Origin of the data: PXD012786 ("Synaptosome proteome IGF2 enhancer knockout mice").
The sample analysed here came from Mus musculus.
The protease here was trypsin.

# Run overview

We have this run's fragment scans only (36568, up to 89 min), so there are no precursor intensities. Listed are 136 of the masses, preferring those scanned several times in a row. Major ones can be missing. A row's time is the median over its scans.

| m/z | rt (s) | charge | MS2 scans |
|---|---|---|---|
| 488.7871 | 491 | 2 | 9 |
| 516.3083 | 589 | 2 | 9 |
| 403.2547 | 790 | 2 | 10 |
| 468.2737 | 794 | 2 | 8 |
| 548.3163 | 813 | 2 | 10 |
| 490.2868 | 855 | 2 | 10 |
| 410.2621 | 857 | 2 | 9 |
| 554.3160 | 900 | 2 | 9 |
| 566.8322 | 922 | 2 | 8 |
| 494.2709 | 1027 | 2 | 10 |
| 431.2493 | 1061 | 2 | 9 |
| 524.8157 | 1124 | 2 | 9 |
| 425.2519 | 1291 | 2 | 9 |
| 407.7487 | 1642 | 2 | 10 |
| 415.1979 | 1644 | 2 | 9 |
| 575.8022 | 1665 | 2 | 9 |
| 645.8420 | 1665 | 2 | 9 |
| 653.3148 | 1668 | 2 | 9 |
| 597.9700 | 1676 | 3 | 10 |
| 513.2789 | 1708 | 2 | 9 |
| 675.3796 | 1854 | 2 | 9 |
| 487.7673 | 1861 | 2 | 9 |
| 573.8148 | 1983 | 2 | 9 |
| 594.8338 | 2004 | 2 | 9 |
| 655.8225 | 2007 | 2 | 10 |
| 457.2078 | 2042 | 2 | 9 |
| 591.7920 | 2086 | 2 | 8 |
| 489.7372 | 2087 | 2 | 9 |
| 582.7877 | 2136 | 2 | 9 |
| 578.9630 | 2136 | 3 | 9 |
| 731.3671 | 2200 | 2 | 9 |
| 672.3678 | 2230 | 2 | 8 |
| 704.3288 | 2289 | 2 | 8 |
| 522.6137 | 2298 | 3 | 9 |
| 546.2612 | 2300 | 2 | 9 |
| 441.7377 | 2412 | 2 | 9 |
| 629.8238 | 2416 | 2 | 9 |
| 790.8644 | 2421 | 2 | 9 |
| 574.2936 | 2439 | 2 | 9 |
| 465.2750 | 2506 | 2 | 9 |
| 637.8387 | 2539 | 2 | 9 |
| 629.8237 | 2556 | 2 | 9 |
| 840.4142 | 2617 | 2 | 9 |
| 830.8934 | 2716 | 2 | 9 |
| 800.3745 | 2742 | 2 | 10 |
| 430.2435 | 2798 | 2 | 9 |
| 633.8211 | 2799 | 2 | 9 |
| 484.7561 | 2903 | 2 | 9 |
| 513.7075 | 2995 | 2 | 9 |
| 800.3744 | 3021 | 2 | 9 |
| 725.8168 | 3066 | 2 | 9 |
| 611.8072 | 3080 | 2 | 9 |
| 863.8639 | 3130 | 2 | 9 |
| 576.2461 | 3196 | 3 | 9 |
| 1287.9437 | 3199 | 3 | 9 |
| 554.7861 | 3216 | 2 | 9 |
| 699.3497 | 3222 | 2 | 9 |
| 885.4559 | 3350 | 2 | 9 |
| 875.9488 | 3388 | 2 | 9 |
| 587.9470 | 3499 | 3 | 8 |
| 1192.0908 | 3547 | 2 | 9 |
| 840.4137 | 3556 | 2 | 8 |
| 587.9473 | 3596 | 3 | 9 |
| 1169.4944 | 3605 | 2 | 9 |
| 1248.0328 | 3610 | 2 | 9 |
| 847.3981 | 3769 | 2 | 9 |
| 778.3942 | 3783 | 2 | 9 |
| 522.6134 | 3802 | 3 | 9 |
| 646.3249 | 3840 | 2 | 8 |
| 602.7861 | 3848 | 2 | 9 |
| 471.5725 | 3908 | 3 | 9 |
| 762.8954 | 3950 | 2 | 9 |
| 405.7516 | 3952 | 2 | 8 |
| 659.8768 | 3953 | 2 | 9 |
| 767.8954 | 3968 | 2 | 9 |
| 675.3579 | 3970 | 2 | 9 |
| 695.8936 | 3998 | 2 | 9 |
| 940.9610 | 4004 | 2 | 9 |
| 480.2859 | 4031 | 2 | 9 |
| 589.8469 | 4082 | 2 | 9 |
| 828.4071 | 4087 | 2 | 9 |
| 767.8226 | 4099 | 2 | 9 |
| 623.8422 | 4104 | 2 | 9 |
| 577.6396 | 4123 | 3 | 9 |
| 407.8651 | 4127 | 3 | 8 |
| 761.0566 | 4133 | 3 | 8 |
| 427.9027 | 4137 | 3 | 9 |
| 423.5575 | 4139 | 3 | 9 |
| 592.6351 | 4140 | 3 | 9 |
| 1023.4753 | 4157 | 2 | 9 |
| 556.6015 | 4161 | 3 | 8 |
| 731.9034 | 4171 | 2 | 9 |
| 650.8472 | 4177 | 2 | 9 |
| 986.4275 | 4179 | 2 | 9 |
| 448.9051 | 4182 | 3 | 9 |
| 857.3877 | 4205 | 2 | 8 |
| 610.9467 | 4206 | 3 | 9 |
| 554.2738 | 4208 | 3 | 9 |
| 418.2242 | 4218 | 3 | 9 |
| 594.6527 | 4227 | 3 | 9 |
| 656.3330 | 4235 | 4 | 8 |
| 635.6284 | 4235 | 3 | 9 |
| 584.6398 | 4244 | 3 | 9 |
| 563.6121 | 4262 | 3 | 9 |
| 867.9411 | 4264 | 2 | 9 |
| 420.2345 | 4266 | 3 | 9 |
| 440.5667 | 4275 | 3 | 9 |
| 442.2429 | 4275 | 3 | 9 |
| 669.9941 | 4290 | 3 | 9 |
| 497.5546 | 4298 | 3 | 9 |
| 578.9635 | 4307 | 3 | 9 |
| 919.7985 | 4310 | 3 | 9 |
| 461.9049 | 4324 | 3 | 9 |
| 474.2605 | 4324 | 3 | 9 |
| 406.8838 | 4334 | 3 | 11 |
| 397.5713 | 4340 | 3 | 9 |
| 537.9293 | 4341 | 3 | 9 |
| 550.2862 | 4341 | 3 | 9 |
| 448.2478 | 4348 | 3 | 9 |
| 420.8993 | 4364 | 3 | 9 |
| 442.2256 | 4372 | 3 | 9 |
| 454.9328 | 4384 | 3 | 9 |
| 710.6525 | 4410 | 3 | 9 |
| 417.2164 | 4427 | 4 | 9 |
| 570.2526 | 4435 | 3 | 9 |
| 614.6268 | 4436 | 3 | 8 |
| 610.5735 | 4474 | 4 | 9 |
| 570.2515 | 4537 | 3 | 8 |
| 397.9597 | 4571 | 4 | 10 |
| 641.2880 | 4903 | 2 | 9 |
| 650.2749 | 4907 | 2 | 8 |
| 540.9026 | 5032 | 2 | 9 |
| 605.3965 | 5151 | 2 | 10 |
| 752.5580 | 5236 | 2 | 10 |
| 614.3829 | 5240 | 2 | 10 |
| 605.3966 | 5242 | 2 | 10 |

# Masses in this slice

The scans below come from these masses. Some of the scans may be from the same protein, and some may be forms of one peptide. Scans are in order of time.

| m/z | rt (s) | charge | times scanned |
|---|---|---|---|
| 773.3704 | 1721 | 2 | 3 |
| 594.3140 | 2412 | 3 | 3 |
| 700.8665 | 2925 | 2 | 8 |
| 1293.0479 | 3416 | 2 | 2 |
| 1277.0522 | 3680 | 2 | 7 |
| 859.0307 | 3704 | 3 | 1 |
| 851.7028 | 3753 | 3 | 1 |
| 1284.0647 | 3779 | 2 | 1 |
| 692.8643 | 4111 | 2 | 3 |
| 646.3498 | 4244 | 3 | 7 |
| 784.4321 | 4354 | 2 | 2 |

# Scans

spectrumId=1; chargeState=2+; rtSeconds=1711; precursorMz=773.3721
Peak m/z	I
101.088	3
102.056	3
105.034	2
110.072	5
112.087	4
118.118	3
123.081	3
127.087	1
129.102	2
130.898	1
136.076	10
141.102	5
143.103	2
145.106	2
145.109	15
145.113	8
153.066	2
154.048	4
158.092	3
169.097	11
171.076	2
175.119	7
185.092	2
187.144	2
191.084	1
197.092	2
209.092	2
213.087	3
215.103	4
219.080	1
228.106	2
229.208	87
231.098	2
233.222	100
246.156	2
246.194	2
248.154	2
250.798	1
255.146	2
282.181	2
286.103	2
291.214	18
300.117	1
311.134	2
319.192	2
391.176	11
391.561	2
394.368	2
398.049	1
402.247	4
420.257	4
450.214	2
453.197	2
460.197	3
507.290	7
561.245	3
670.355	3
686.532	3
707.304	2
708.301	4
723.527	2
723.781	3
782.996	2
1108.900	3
Peak annotations: 291.214 = y1 | 145.109 = whole tag | 391.176 = b2 | 136.076 = Imm-Y | 507.290 = y3 | 402.247 = y2-H2O | 420.257 = y2 | 708.301 = b5 | 670.355 = y4 | 460.197 = b3-H2O | 102.056 = Imm-E | 561.245 = b4-H2O | 248.154 = a1 | 450.214 = a3
Candidate: (itraq4)-MDSTEPAYSEK(itraq4)
Est. probability: 0.99
Other candidates: none
From: Elongation factor 1-alpha 2 (Eef1a2, P62631)

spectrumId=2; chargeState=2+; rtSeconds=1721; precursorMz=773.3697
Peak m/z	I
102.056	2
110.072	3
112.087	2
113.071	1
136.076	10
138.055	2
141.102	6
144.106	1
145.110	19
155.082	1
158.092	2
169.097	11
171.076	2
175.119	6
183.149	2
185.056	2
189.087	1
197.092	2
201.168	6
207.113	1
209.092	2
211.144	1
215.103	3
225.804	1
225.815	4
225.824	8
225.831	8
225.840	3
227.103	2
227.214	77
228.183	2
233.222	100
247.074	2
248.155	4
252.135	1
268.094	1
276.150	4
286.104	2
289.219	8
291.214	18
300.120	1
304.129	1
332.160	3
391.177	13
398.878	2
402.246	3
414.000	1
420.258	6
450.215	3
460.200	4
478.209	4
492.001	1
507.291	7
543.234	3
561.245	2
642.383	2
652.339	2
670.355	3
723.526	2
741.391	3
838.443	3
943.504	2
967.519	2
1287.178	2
The same precursor as scan 1 and at about the same time. Shared peaks include that scan's b2, y1, y2, y3 and y4.
Peak annotations: 145.110 = whole tag | 291.214 = y1 | 391.177 = b2 | 136.076 = Imm-Y | 507.291 = y3 | 420.258 = y2 | 276.150 = b1 | 478.209 = b3 | 248.155 = a1 | 460.200 = b3-H2O | 402.246 = y2-H2O | 670.355 = y4 | 450.215 = a3 | 838.443 = y6 | 741.391 = y5 | 332.160 = PAY internal | 561.245 = b4-H2O | 102.056 = Imm-E | 652.339 = y4-H2O
Candidate: (itraq4)-MDSTEPAYSEK(itraq4)
Est. probability: 0.99
Other candidates: none
From: Elongation factor 1-alpha 2 (Eef1a2, P62631)

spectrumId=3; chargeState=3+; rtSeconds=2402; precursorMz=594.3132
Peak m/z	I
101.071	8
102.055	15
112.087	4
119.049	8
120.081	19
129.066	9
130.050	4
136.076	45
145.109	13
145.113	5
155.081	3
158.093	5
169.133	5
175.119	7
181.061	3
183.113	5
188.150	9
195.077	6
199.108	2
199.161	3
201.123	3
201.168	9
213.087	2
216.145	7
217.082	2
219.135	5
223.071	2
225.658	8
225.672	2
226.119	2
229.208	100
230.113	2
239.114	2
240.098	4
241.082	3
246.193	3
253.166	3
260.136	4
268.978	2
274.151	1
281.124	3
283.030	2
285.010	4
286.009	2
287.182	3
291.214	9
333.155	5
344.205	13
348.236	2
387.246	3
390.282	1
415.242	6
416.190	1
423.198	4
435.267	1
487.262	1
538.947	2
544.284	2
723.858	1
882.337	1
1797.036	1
Peak annotations: 136.076 = Imm-Y | 102.055 = Imm-E | 344.205 = b3 | 145.109 = whole tag | 291.214 = y1 | 188.150 = a1 | 101.071 = Imm-Q | 216.145 = b1 | 415.242 = b4 | 387.246 = a4 | 287.182 = b2 | 544.284 = b5 | 390.282 = y2
Candidate: (itraq4)-AAGAEEYAQQEVVK(itraq4)
Est. probability: 0.98
Other candidates: none
From: 2',3'-cyclic-nucleotide 3'-phosphodiesterase (Cnp, P16330)

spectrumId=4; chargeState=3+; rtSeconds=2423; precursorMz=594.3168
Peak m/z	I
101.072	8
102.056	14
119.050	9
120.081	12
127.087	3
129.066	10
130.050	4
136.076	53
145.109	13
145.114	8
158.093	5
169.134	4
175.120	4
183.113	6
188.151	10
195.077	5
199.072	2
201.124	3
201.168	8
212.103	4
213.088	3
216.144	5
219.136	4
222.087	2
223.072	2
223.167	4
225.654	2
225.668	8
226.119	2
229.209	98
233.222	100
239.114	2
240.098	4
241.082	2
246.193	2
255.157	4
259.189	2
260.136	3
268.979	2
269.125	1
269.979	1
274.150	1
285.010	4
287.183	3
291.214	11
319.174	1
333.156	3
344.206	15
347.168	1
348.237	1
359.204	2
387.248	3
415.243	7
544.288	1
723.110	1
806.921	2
The same precursor as scan 3 and at about the same time. The peaks in common include that scan's b1, b2, b3, b4, b5 and y1.
Peak annotations: 136.076 = Imm-Y | 344.206 = b3 | 102.056 = Imm-E | 145.109 = whole tag | 291.214 = y1 | 188.151 = a1 | 101.072 = Imm-Q | 415.243 = b4 | 216.144 = b1 | 387.248 = a4 | 287.183 = b2 | 259.189 = a2 | 544.288 = b5
Candidate: (itraq4)-AAGAEEYAQQEVVK(itraq4)
Est. probability: 0.90
Other candidates: none
From: 2',3'-cyclic-nucleotide 3'-phosphodiesterase (Cnp, P16330)

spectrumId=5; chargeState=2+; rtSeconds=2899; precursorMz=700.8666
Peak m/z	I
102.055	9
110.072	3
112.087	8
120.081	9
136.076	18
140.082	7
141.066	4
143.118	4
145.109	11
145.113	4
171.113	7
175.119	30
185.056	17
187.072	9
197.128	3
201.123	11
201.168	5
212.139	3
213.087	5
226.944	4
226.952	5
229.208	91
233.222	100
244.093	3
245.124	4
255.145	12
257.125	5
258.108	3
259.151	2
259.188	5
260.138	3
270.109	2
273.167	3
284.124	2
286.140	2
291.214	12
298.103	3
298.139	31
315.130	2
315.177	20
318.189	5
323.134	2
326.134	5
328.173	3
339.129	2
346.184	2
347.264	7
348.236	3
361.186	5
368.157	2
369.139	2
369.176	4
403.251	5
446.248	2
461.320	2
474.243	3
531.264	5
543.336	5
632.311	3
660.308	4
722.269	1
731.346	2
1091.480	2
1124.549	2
Peak annotations: 175.119 = y1 | 255.145 = y2-NH3 | 145.109 = whole tag | 102.055 = Imm-E | 112.087 = Imm-R-NH3 | 531.264 = b5 | 318.189 = a3 | 660.308 = b6 | 632.311 = a6 | 328.173 = b3-H2O | 474.243 = b4 | 346.184 = b3 | 259.151 = b2 | 446.248 = a4 | 731.346 = b7
Candidate: (itraq4)-GGSQGEAVGELPR
Est. probability: 0.90
Other candidates: none
From: 2',3'-cyclic-nucleotide 3'-phosphodiesterase (Cnp, P16330)

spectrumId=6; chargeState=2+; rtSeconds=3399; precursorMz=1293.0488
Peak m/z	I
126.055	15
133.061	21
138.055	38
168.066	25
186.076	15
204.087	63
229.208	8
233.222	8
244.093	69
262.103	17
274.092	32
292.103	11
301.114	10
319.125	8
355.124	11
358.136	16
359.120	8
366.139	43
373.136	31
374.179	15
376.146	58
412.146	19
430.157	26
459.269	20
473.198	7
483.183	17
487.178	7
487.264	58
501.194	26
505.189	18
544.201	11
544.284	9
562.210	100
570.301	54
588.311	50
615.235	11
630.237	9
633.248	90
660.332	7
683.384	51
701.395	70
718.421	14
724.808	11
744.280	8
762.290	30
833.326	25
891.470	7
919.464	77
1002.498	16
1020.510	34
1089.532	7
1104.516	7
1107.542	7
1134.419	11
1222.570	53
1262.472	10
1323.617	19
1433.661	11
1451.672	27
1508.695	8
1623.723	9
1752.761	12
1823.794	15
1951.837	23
Peak annotations: 562.210 = y6 | 633.248 = y7 | 919.464 = b6 | 701.395 = b5 | 244.093 = y2-H2O | 376.146 = y4 | 487.264 = b3 | 570.301 = b4-H2O | 1222.570 = b9 | 683.384 = b5-H2O | 588.311 = b4 | 1020.510 = b7 | 373.136 = GDEA internal | 762.290 = y8 | 1451.672 = b11 | 430.157 = QGDE internal | 833.326 = y9 | 133.061 = y1 | 459.269 = a3 | 1323.617 = b10 | 505.189 = y5 | 262.103 = y2 | 1002.498 = b7-H2O | 358.136 = y4-H2O | 374.179 = b2 | 1823.794 = b15 | 1752.761 = b14 | 615.235 = y7-H2O | 1433.661 = b11-H2O | 1134.419 = y12 | 544.201 = y6-H2O | 301.114 = y3-H2O | 1262.472 = y13 | 1623.723 = b13 | 1508.695 = b12 | 319.125 = y3 | 744.280 = y8-H2O | 359.120 = y4-NH3 | 1089.532 = b8-H2O | 487.178 = y5-H2O | 891.470 = a6 | 1107.542 = b8
Candidate: (itraq4)-DNLTLW(diox)TSDTQGDEAEAGEGGEN
Est. probability: 0.90
Other candidates: none
From: 14-3-3 protein zeta/delta (Ywhaz, P63101)

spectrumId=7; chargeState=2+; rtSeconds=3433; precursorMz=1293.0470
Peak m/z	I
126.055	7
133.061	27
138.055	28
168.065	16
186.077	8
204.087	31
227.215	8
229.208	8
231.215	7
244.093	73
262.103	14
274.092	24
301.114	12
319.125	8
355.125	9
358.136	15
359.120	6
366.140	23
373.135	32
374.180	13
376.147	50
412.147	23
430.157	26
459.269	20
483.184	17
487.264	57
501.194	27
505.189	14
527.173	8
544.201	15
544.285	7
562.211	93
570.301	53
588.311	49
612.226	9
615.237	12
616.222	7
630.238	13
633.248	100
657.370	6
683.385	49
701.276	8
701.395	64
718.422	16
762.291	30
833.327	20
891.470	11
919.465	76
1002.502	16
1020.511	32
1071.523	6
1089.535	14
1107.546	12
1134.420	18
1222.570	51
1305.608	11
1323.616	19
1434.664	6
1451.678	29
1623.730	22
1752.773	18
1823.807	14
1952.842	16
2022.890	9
The same precursor as scan 6. Recurring here: that scan's y3, y4, y5, y6, y7, y8, y9 and y12.
Peak annotations: 633.248 = y7 | 562.211 = y6 | 919.465 = b6 | 244.093 = y2-H2O | 701.395 = b5 | 487.264 = b3 | 570.301 = b4-H2O | 1222.570 = b9 | 376.147 = y4 | 588.311 = b4 | 683.385 = b5-H2O | 373.135 = GDEA internal | 1020.511 = b7 | 762.291 = y8 | 1451.678 = b11 | 133.061 = y1 | 430.157 = QGDE internal | 1623.730 = b13 | 459.269 = a3 | 833.327 = y9 | 1323.616 = b10 | 1752.773 = b14 | 1134.420 = y12 | 1952.842 = b16 | 1002.502 = b7-H2O | 544.201 = y6-H2O | 358.136 = y4-H2O | 262.103 = y2 | 1089.535 = b8-H2O | 1823.807 = b15 | 505.189 = y5 | 374.180 = b2 | 615.237 = y7-H2O | 1107.546 = b8 | 301.114 = y3-H2O | 891.470 = a6 | 1305.608 = b10-H2O | 319.125 = y3 | 616.222 = y7-NH3 | 1434.664 = b11-NH3 | 359.120 = y4-NH3
Candidate: (itraq4)-DNLTLW(diox)TSDTQGDEAEAGEGGEN
Est. probability: 0.90
Other candidates: none
From: 14-3-3 protein zeta/delta (Ywhaz, P63101)

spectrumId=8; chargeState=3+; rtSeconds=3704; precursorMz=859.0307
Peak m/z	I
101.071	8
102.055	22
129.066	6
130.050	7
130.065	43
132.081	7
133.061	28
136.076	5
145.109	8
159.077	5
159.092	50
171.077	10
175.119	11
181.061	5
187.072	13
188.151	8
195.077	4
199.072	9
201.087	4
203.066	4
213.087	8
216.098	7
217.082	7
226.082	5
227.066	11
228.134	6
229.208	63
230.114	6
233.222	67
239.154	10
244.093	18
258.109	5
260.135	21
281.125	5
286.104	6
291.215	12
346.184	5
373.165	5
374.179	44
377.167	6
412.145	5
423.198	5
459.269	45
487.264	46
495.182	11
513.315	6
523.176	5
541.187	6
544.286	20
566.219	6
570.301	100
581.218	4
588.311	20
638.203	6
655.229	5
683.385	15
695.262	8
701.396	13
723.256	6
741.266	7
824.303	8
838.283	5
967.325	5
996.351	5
Peak annotations: 570.301 = b4-H2O | 159.092 = Imm-W | 487.264 = b3 | 459.269 = a3 | 374.179 = b2 | 133.061 = y1 | 102.055 = Imm-E | 260.135 = b1 | 588.311 = b4 | 244.093 = GEG internal | 683.385 = b5-H2O | 701.396 = b5 | 187.072 = GE internal | 199.072 = DT-H2O internal | 145.109 = whole tag | 101.071 = Imm-Q | 217.082 = DT internal | 228.134 = NL internal | 230.114 = TQ internal | 129.066 = AG internal | 638.203 = y7-NH3 | 655.229 = y7 | 346.184 = a2 | 159.077 = GE-CO internal | 226.082 = GEG-H2O internal | 967.325 = y10-NH3 | 838.283 = y9-NH3 | 258.109 = EAG internal | 203.066 = SD internal | 201.087 = EA internal
Candidate: (itraq4)-DNLTLWTSDTQGDEAEAGEGGEN, carrying a sodium ion in place of a proton (+21.982 Da) at an undetermined site
Est. probability: 0.40
Other candidates: something else - 0.60
From: 14-3-3 protein zeta/delta (Ywhaz, P63101), if the peptide is right

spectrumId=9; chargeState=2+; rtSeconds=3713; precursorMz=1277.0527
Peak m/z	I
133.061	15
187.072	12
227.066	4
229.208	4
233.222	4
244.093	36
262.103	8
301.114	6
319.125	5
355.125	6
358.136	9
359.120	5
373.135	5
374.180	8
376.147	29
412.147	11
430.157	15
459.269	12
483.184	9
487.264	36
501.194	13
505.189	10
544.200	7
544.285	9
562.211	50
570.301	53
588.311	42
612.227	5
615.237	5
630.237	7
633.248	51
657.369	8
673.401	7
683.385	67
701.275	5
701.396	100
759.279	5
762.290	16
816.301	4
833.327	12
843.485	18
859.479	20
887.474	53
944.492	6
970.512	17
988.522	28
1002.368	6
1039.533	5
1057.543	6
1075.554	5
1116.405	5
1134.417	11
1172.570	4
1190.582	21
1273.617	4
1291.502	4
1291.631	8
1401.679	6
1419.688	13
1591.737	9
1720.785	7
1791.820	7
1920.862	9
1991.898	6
Compared with scan 7, the neutral mass is about 31.99 Da lighter. Shared peaks include that scan's y3, y4, y5, y6, y7, y8, y9 and y12. Shifted by that mass: that scan's b6 to 887.474, b7 to 988.522, b8 to 1075.554, b9 to 1190.582, b10 to 1291.631.
Peak annotations: 701.396 = b5 | 683.385 = b5-H2O | 570.301 = b4-H2O | 887.474 = b6 | 633.248 = y7 | 562.211 = y6 | 588.311 = b4 | 244.093 = y2-H2O | 487.264 = b3 | 376.147 = y4 | 988.522 = b7 | 1190.582 = b9 | 859.479 = a6 | 970.512 = b7-H2O | 762.290 = y8 | 430.157 = QGDE internal | 133.061 = y1 | 1419.688 = b11 | 459.269 = a3 | 187.072 = GE internal | 833.327 = y9 | 1134.417 = y12 | 505.189 = y5 | 358.136 = y4-H2O | 1591.737 = b13 | 1920.862 = b16 | 262.103 = y2 | 1291.631 = b10 | 374.180 = b2 | 1720.785 = b14 | 673.401 = a5 | 544.200 = y6-H2O | 1791.820 = b15 | 1401.679 = b11-H2O | 1057.543 = b8-H2O | 301.114 = y3-H2O | 1991.898 = b17 | 615.237 = y7-H2O | 319.125 = y3 | 373.135 = GDEA internal | 1116.405 = y12-H2O | 1075.554 = b8 | 359.120 = y4-NH3 | 816.301 = y9-NH3 | 1273.617 = b10-H2O | 1172.570 = b9-H2O
Candidate: (itraq4)-DNLTLWTSDTQGDEAEAGEGGEN
Est. probability: 0.99
Other candidates: none
From: 14-3-3 protein zeta/delta (Ywhaz, P63101)

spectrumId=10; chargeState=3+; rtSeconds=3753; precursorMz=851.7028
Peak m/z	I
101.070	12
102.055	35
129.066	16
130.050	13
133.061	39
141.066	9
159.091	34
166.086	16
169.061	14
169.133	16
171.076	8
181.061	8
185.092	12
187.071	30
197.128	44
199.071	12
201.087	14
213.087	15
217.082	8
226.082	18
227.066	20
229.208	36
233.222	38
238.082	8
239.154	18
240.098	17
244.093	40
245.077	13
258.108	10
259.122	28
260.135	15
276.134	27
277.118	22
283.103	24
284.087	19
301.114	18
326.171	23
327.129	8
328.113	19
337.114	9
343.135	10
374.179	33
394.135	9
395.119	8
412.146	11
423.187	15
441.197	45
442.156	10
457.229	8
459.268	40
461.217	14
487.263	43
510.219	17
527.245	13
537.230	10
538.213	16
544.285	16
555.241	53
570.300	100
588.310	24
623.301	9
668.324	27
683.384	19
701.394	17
The same neutral mass as scan 9, at another charge. The peaks in common include scan 9's b2, b3, b4, b5 and y1.
Peak annotations: 570.300 = b4-H2O | 487.263 = b3 | 459.268 = a3 | 244.093 = y2-H2O | 133.061 = y1 | 102.055 = Imm-E | 159.091 = Imm-W | 374.179 = b2 | 588.310 = b4 | 683.384 = b5-H2O | 301.114 = y3-H2O | 240.098 = EAG-H2O internal | 701.394 = b5 | 260.135 = b1 | 245.077 = y2-NH3 | 101.070 = Imm-Q | 258.108 = EAG internal
Candidate: (itraq4)-DNLTLWTSDTQGDEAEAGEGGEN
Est. probability: 0.90
Other candidates: none
From: 14-3-3 protein zeta/delta (Ywhaz, P63101)

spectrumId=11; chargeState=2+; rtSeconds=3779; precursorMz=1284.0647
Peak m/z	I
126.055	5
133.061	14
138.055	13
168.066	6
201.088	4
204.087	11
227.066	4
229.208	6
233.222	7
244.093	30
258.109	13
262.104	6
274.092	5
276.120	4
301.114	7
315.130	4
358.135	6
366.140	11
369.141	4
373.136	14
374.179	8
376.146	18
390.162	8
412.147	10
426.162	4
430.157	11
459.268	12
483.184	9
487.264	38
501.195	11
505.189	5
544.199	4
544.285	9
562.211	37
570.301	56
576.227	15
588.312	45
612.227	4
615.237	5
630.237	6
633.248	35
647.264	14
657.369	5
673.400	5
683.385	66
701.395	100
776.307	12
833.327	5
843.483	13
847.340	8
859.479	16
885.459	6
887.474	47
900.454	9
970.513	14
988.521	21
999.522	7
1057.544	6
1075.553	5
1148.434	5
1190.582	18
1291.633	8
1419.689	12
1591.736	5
Against scan 9, this peptide measures about 14.02 Da heavier. The peaks in common include that scan's b11, b13, y1, y2, y4, y5, y6 and y7. Shifted by that mass: that scan's y8 to 776.307, y9 to 847.340, y12 to 1148.434.
Peak annotations: 701.395 = b5 | 683.385 = b5-H2O | 570.301 = b4-H2O | 887.474 = b6 | 588.312 = b4 | 487.264 = b3 | 562.211 = y6 | 633.248 = y7 | 244.093 = y2-H2O | 988.521 = b7 | 1190.582 = b9 | 376.146 = y4 | 859.479 = a6 | 970.513 = b7-H2O | 373.136 = GDEA internal | 133.061 = y1 | 258.109 = AGE internal | 459.268 = a3 | 776.307 = y8 | 1419.689 = b11 | 430.157 = QGDE internal | 374.179 = b2 | 847.340 = y9 | 1291.633 = b10 | 301.114 = y3-H2O | 262.104 = y2 | 358.135 = y4-H2O | 1057.544 = b8-H2O | 1591.736 = b13 | 1148.434 = y12 | 673.400 = a5 | 505.189 = y5 | 1075.553 = b8 | 615.237 = y7-H2O | 201.088 = EA internal | 544.199 = y6-H2O | 315.130 = AGEG internal
Candidate: (itraq4)-DNLTLWTSDTQGDEAE(me)AGEGGEN
Est. probability: 0.50
Other candidates: (itraq4)-DNLTLWTSDTQGDEAEAGE(me)GGEN - 0.15; (itraq4)-DNLTLWTSDTQGDEAEAGEGGE(me)N - 0.10; (itraq4)-DNLTLWTSDTQGDE(me)AEAGEGGEN - 0.05; something else - 0.20
From: 14-3-3 protein zeta/delta (Ywhaz, P63101)

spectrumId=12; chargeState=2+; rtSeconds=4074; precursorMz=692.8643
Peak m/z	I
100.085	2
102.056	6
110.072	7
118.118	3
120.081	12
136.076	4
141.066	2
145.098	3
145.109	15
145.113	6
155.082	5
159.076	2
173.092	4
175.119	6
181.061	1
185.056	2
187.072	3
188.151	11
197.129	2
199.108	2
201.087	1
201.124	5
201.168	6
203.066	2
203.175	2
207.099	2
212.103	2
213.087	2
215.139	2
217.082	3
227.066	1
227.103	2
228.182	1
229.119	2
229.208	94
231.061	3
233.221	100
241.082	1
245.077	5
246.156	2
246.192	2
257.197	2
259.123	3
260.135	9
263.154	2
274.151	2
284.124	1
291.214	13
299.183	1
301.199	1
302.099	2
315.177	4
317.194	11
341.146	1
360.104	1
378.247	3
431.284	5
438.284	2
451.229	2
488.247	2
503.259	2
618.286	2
Peak annotations: 145.109 = whole tag | 291.214 = y1 | 120.081 = Imm-F | 188.151 = a1 | 317.194 = b2 | 102.056 = Imm-E | 503.259 = b4 | 618.286 = b5 | 438.284 = y2 | 299.183 = b2-H2O
Candidate: (itraq4)-ATADDELSFK(itraq4)
Est. probability: 0.90
Other candidates: none
From: Growth factor receptor-bound protein 2 (Grb2, Q60631)

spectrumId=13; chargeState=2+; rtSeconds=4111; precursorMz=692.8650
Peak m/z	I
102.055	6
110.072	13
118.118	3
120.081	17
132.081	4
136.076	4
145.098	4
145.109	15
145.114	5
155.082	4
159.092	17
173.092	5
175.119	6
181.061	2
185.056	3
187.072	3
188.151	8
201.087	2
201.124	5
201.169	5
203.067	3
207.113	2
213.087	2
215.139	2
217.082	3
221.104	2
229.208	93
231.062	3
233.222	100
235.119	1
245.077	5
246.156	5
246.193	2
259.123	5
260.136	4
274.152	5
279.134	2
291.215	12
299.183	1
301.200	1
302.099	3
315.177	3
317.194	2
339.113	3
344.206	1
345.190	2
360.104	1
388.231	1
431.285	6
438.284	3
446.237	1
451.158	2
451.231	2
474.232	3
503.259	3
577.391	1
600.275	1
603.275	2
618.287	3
Same precursor as scan 12. Recurring here: that scan's b2, b4, b5, y1 and y2.
Peak annotations: 120.081 = Imm-F | 145.109 = whole tag | 291.215 = y1 | 188.151 = a1 | 102.055 = Imm-E | 438.284 = y2 | 618.287 = b5 | 503.259 = b4 | 317.194 = b2 | 388.231 = b3 | 299.183 = b2-H2O | 600.275 = b5-H2O
Candidate: (itraq4)-ATADDELSFK(itraq4)
Est. probability: 0.90
Other candidates: none
From: Growth factor receptor-bound protein 2 (Grb2, Q60631)

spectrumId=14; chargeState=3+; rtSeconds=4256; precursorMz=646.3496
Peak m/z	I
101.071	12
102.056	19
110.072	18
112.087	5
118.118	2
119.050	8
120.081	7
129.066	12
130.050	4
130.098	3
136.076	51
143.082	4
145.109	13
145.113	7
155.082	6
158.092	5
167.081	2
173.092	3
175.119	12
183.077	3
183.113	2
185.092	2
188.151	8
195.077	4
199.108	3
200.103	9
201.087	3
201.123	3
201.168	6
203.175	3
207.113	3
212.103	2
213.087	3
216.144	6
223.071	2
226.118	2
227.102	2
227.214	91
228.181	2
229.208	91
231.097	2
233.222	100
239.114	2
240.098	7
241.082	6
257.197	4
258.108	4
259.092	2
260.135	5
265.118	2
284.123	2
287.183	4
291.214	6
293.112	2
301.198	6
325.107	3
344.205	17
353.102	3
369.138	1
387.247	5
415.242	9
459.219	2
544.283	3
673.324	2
Compared with scan 4, the neutral mass is about 156.10 Da heavier. Recurring here: scan 4's b1, b2, b3, b4 and b5.
Peak annotations: 136.076 = Imm-Y | 102.056 = Imm-E | 344.205 = b3 | 145.109 = whole tag | 101.071 = Imm-Q | 175.119 = y1 | 415.242 = b4 | 188.151 = a1 | 216.144 = b1 | 112.087 = Imm-R-NH3 | 387.247 = a4 | 158.092 = y1-NH3 | 287.183 = b2 | 544.283 = b5 | 673.324 = b6
Candidate: (itraq4)-AAGAEEYAQQEVVK(itraq4)R
Est. probability: 0.99
Other candidates: none
From: 2',3'-cyclic-nucleotide 3'-phosphodiesterase (Cnp, P16330)

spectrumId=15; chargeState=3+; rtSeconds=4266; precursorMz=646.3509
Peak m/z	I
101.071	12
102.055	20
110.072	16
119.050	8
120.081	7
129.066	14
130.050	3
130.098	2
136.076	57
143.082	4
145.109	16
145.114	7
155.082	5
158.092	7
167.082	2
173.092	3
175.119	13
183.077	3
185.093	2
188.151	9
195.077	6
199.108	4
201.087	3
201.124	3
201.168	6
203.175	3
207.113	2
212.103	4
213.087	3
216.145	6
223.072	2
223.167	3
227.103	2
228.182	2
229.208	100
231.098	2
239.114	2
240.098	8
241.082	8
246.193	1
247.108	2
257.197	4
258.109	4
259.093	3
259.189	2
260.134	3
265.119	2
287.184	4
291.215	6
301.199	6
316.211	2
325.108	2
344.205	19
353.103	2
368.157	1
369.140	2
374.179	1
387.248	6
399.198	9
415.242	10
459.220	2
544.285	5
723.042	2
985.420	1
The same precursor as scan 14 and at about the same time. The peaks in common include scan 14's b1, b2, b3, b4, b5 and y1.
Peak annotations: 136.076 = Imm-Y | 102.055 = Imm-E | 344.205 = b3 | 145.109 = whole tag | 175.119 = y1 | 101.071 = Imm-Q | 415.242 = b4 | 188.151 = a1 | 240.098 = GAE-H2O internal | 158.092 = y1-NH3 | 387.248 = a4 | 216.145 = b1 | 544.285 = b5 | 258.109 = GAE internal | 287.184 = b2 | 259.189 = a2 | 316.211 = a3
Candidate: (itraq4)-AAGAEEYAQQEVVK(itraq4)R
Est. probability: 0.90
Other candidates: none
From: 2',3'-cyclic-nucleotide 3'-phosphodiesterase (Cnp, P16330)

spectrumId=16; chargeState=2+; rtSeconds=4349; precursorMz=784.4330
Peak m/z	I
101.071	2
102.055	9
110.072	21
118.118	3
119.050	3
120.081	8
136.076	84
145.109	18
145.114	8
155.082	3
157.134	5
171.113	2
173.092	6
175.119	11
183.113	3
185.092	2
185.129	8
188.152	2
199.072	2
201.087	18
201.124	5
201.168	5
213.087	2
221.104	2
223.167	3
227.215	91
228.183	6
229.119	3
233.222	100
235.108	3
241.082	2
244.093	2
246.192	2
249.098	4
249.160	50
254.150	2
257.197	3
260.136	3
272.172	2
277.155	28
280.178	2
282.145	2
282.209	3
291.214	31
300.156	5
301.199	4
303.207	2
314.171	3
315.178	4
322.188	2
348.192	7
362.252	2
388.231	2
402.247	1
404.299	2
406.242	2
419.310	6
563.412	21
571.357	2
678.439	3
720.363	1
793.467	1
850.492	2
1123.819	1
Peak annotations: 136.076 = Imm-Y | 249.160 = a2 | 291.214 = y1 | 277.155 = b2 | 563.412 = y2 | 145.109 = whole tag | 102.055 = Imm-E | 348.192 = b3 | 300.156 = AEV internal | 678.439 = y3 | 314.171 = LAE internal | 850.492 = y5 | 244.093 = AGD internal | 282.145 = AEV-H2O internal | 793.467 = y4
Candidate: YLAEVAAGDDK(itraq4)K(itraq4)
Est. probability: 0.99
Other candidates: none
From: 14-3-3 protein zeta/delta (Ywhaz, P63101)

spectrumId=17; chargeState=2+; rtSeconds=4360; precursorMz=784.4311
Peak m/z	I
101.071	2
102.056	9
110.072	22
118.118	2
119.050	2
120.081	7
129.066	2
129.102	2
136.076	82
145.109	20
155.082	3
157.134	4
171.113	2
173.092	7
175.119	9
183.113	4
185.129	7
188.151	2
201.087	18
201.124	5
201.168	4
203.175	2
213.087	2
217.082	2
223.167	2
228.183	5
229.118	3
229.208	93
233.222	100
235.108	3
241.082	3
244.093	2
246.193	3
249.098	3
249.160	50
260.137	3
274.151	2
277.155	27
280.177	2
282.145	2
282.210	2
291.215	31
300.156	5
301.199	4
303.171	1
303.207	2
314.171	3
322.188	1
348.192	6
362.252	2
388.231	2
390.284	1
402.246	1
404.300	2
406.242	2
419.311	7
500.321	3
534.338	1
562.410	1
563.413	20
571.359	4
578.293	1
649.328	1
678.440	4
Peak annotations: 136.076 = Imm-Y | 249.160 = a2 | 291.215 = y1 | 277.155 = b2 | 145.109 = whole tag | 563.413 = y2 | 102.056 = Imm-E | 348.192 = b3 | 300.156 = AEV internal | 678.440 = y3 | 314.171 = LAE internal | 244.093 = AGD internal | 282.145 = AEV-H2O internal
Candidate: YLAEVAAGDDK(itraq4)K(itraq4)
Est. probability: 0.30
Other candidates: something else - 0.70
From: 14-3-3 protein zeta/delta (Ywhaz, P63101), if the peptide is right

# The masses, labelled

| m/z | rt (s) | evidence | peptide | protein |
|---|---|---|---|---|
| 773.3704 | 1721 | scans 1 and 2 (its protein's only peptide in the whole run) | (itraq4)-MDSTEPAYSEK(itraq4) | Eef1a2 (rests on one peptide) |
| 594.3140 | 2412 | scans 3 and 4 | (itraq4)-AAGAEEYAQQEVVK(itraq4) | Cnp |
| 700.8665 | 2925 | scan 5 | (itraq4)-GGSQGEAVGELPR | Cnp |
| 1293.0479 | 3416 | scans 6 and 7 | (itraq4)-DNLTLW(diox)TSDTQGDEAEAGEGGEN | Ywhaz |
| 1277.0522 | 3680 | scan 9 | (itraq4)-DNLTLWTSDTQGDEAEAGEGGEN | Ywhaz |
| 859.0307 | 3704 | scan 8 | (itraq4)-DNLTLWTSDTQGDEAEAGEGGEN with a sodium ion in place of a proton (+21.982 Da); the site is not settled (only a guess) | Ywhaz, if the peptide is right |
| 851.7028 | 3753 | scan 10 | (itraq4)-DNLTLWTSDTQGDEAEAGEGGEN | Ywhaz |
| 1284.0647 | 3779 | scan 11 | (itraq4)-DNLTLWTSDTQGDEAE(me)AGEGGEN (site uncertain) | Ywhaz |
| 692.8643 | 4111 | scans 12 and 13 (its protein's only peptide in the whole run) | (itraq4)-ATADDELSFK(itraq4) | Grb2 (rests on one peptide) |
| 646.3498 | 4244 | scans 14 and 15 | (itraq4)-AAGAEEYAQQEVVK(itraq4)R | Cnp |
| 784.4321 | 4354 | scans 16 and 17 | YLAEVAAGDDK(itraq4)K(itraq4) | Ywhaz |

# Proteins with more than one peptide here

- Scans 3, 4, 5, 14 and 15: 3 peptides of 2',3'-cyclic-nucleotide 3'-phosphodiesterase (Cnp, P16330). These scans cover residues 261-275 and 356-368 of its 420 residues.
- Scans 6, 7, 9, 10, 11 and 16: 2 peptides of 14-3-3 protein zeta/delta (Ywhaz, P63101). These scans cover residues 128-139 and 223-245 of its 245 residues. Scans 8 and 17 may belong here too.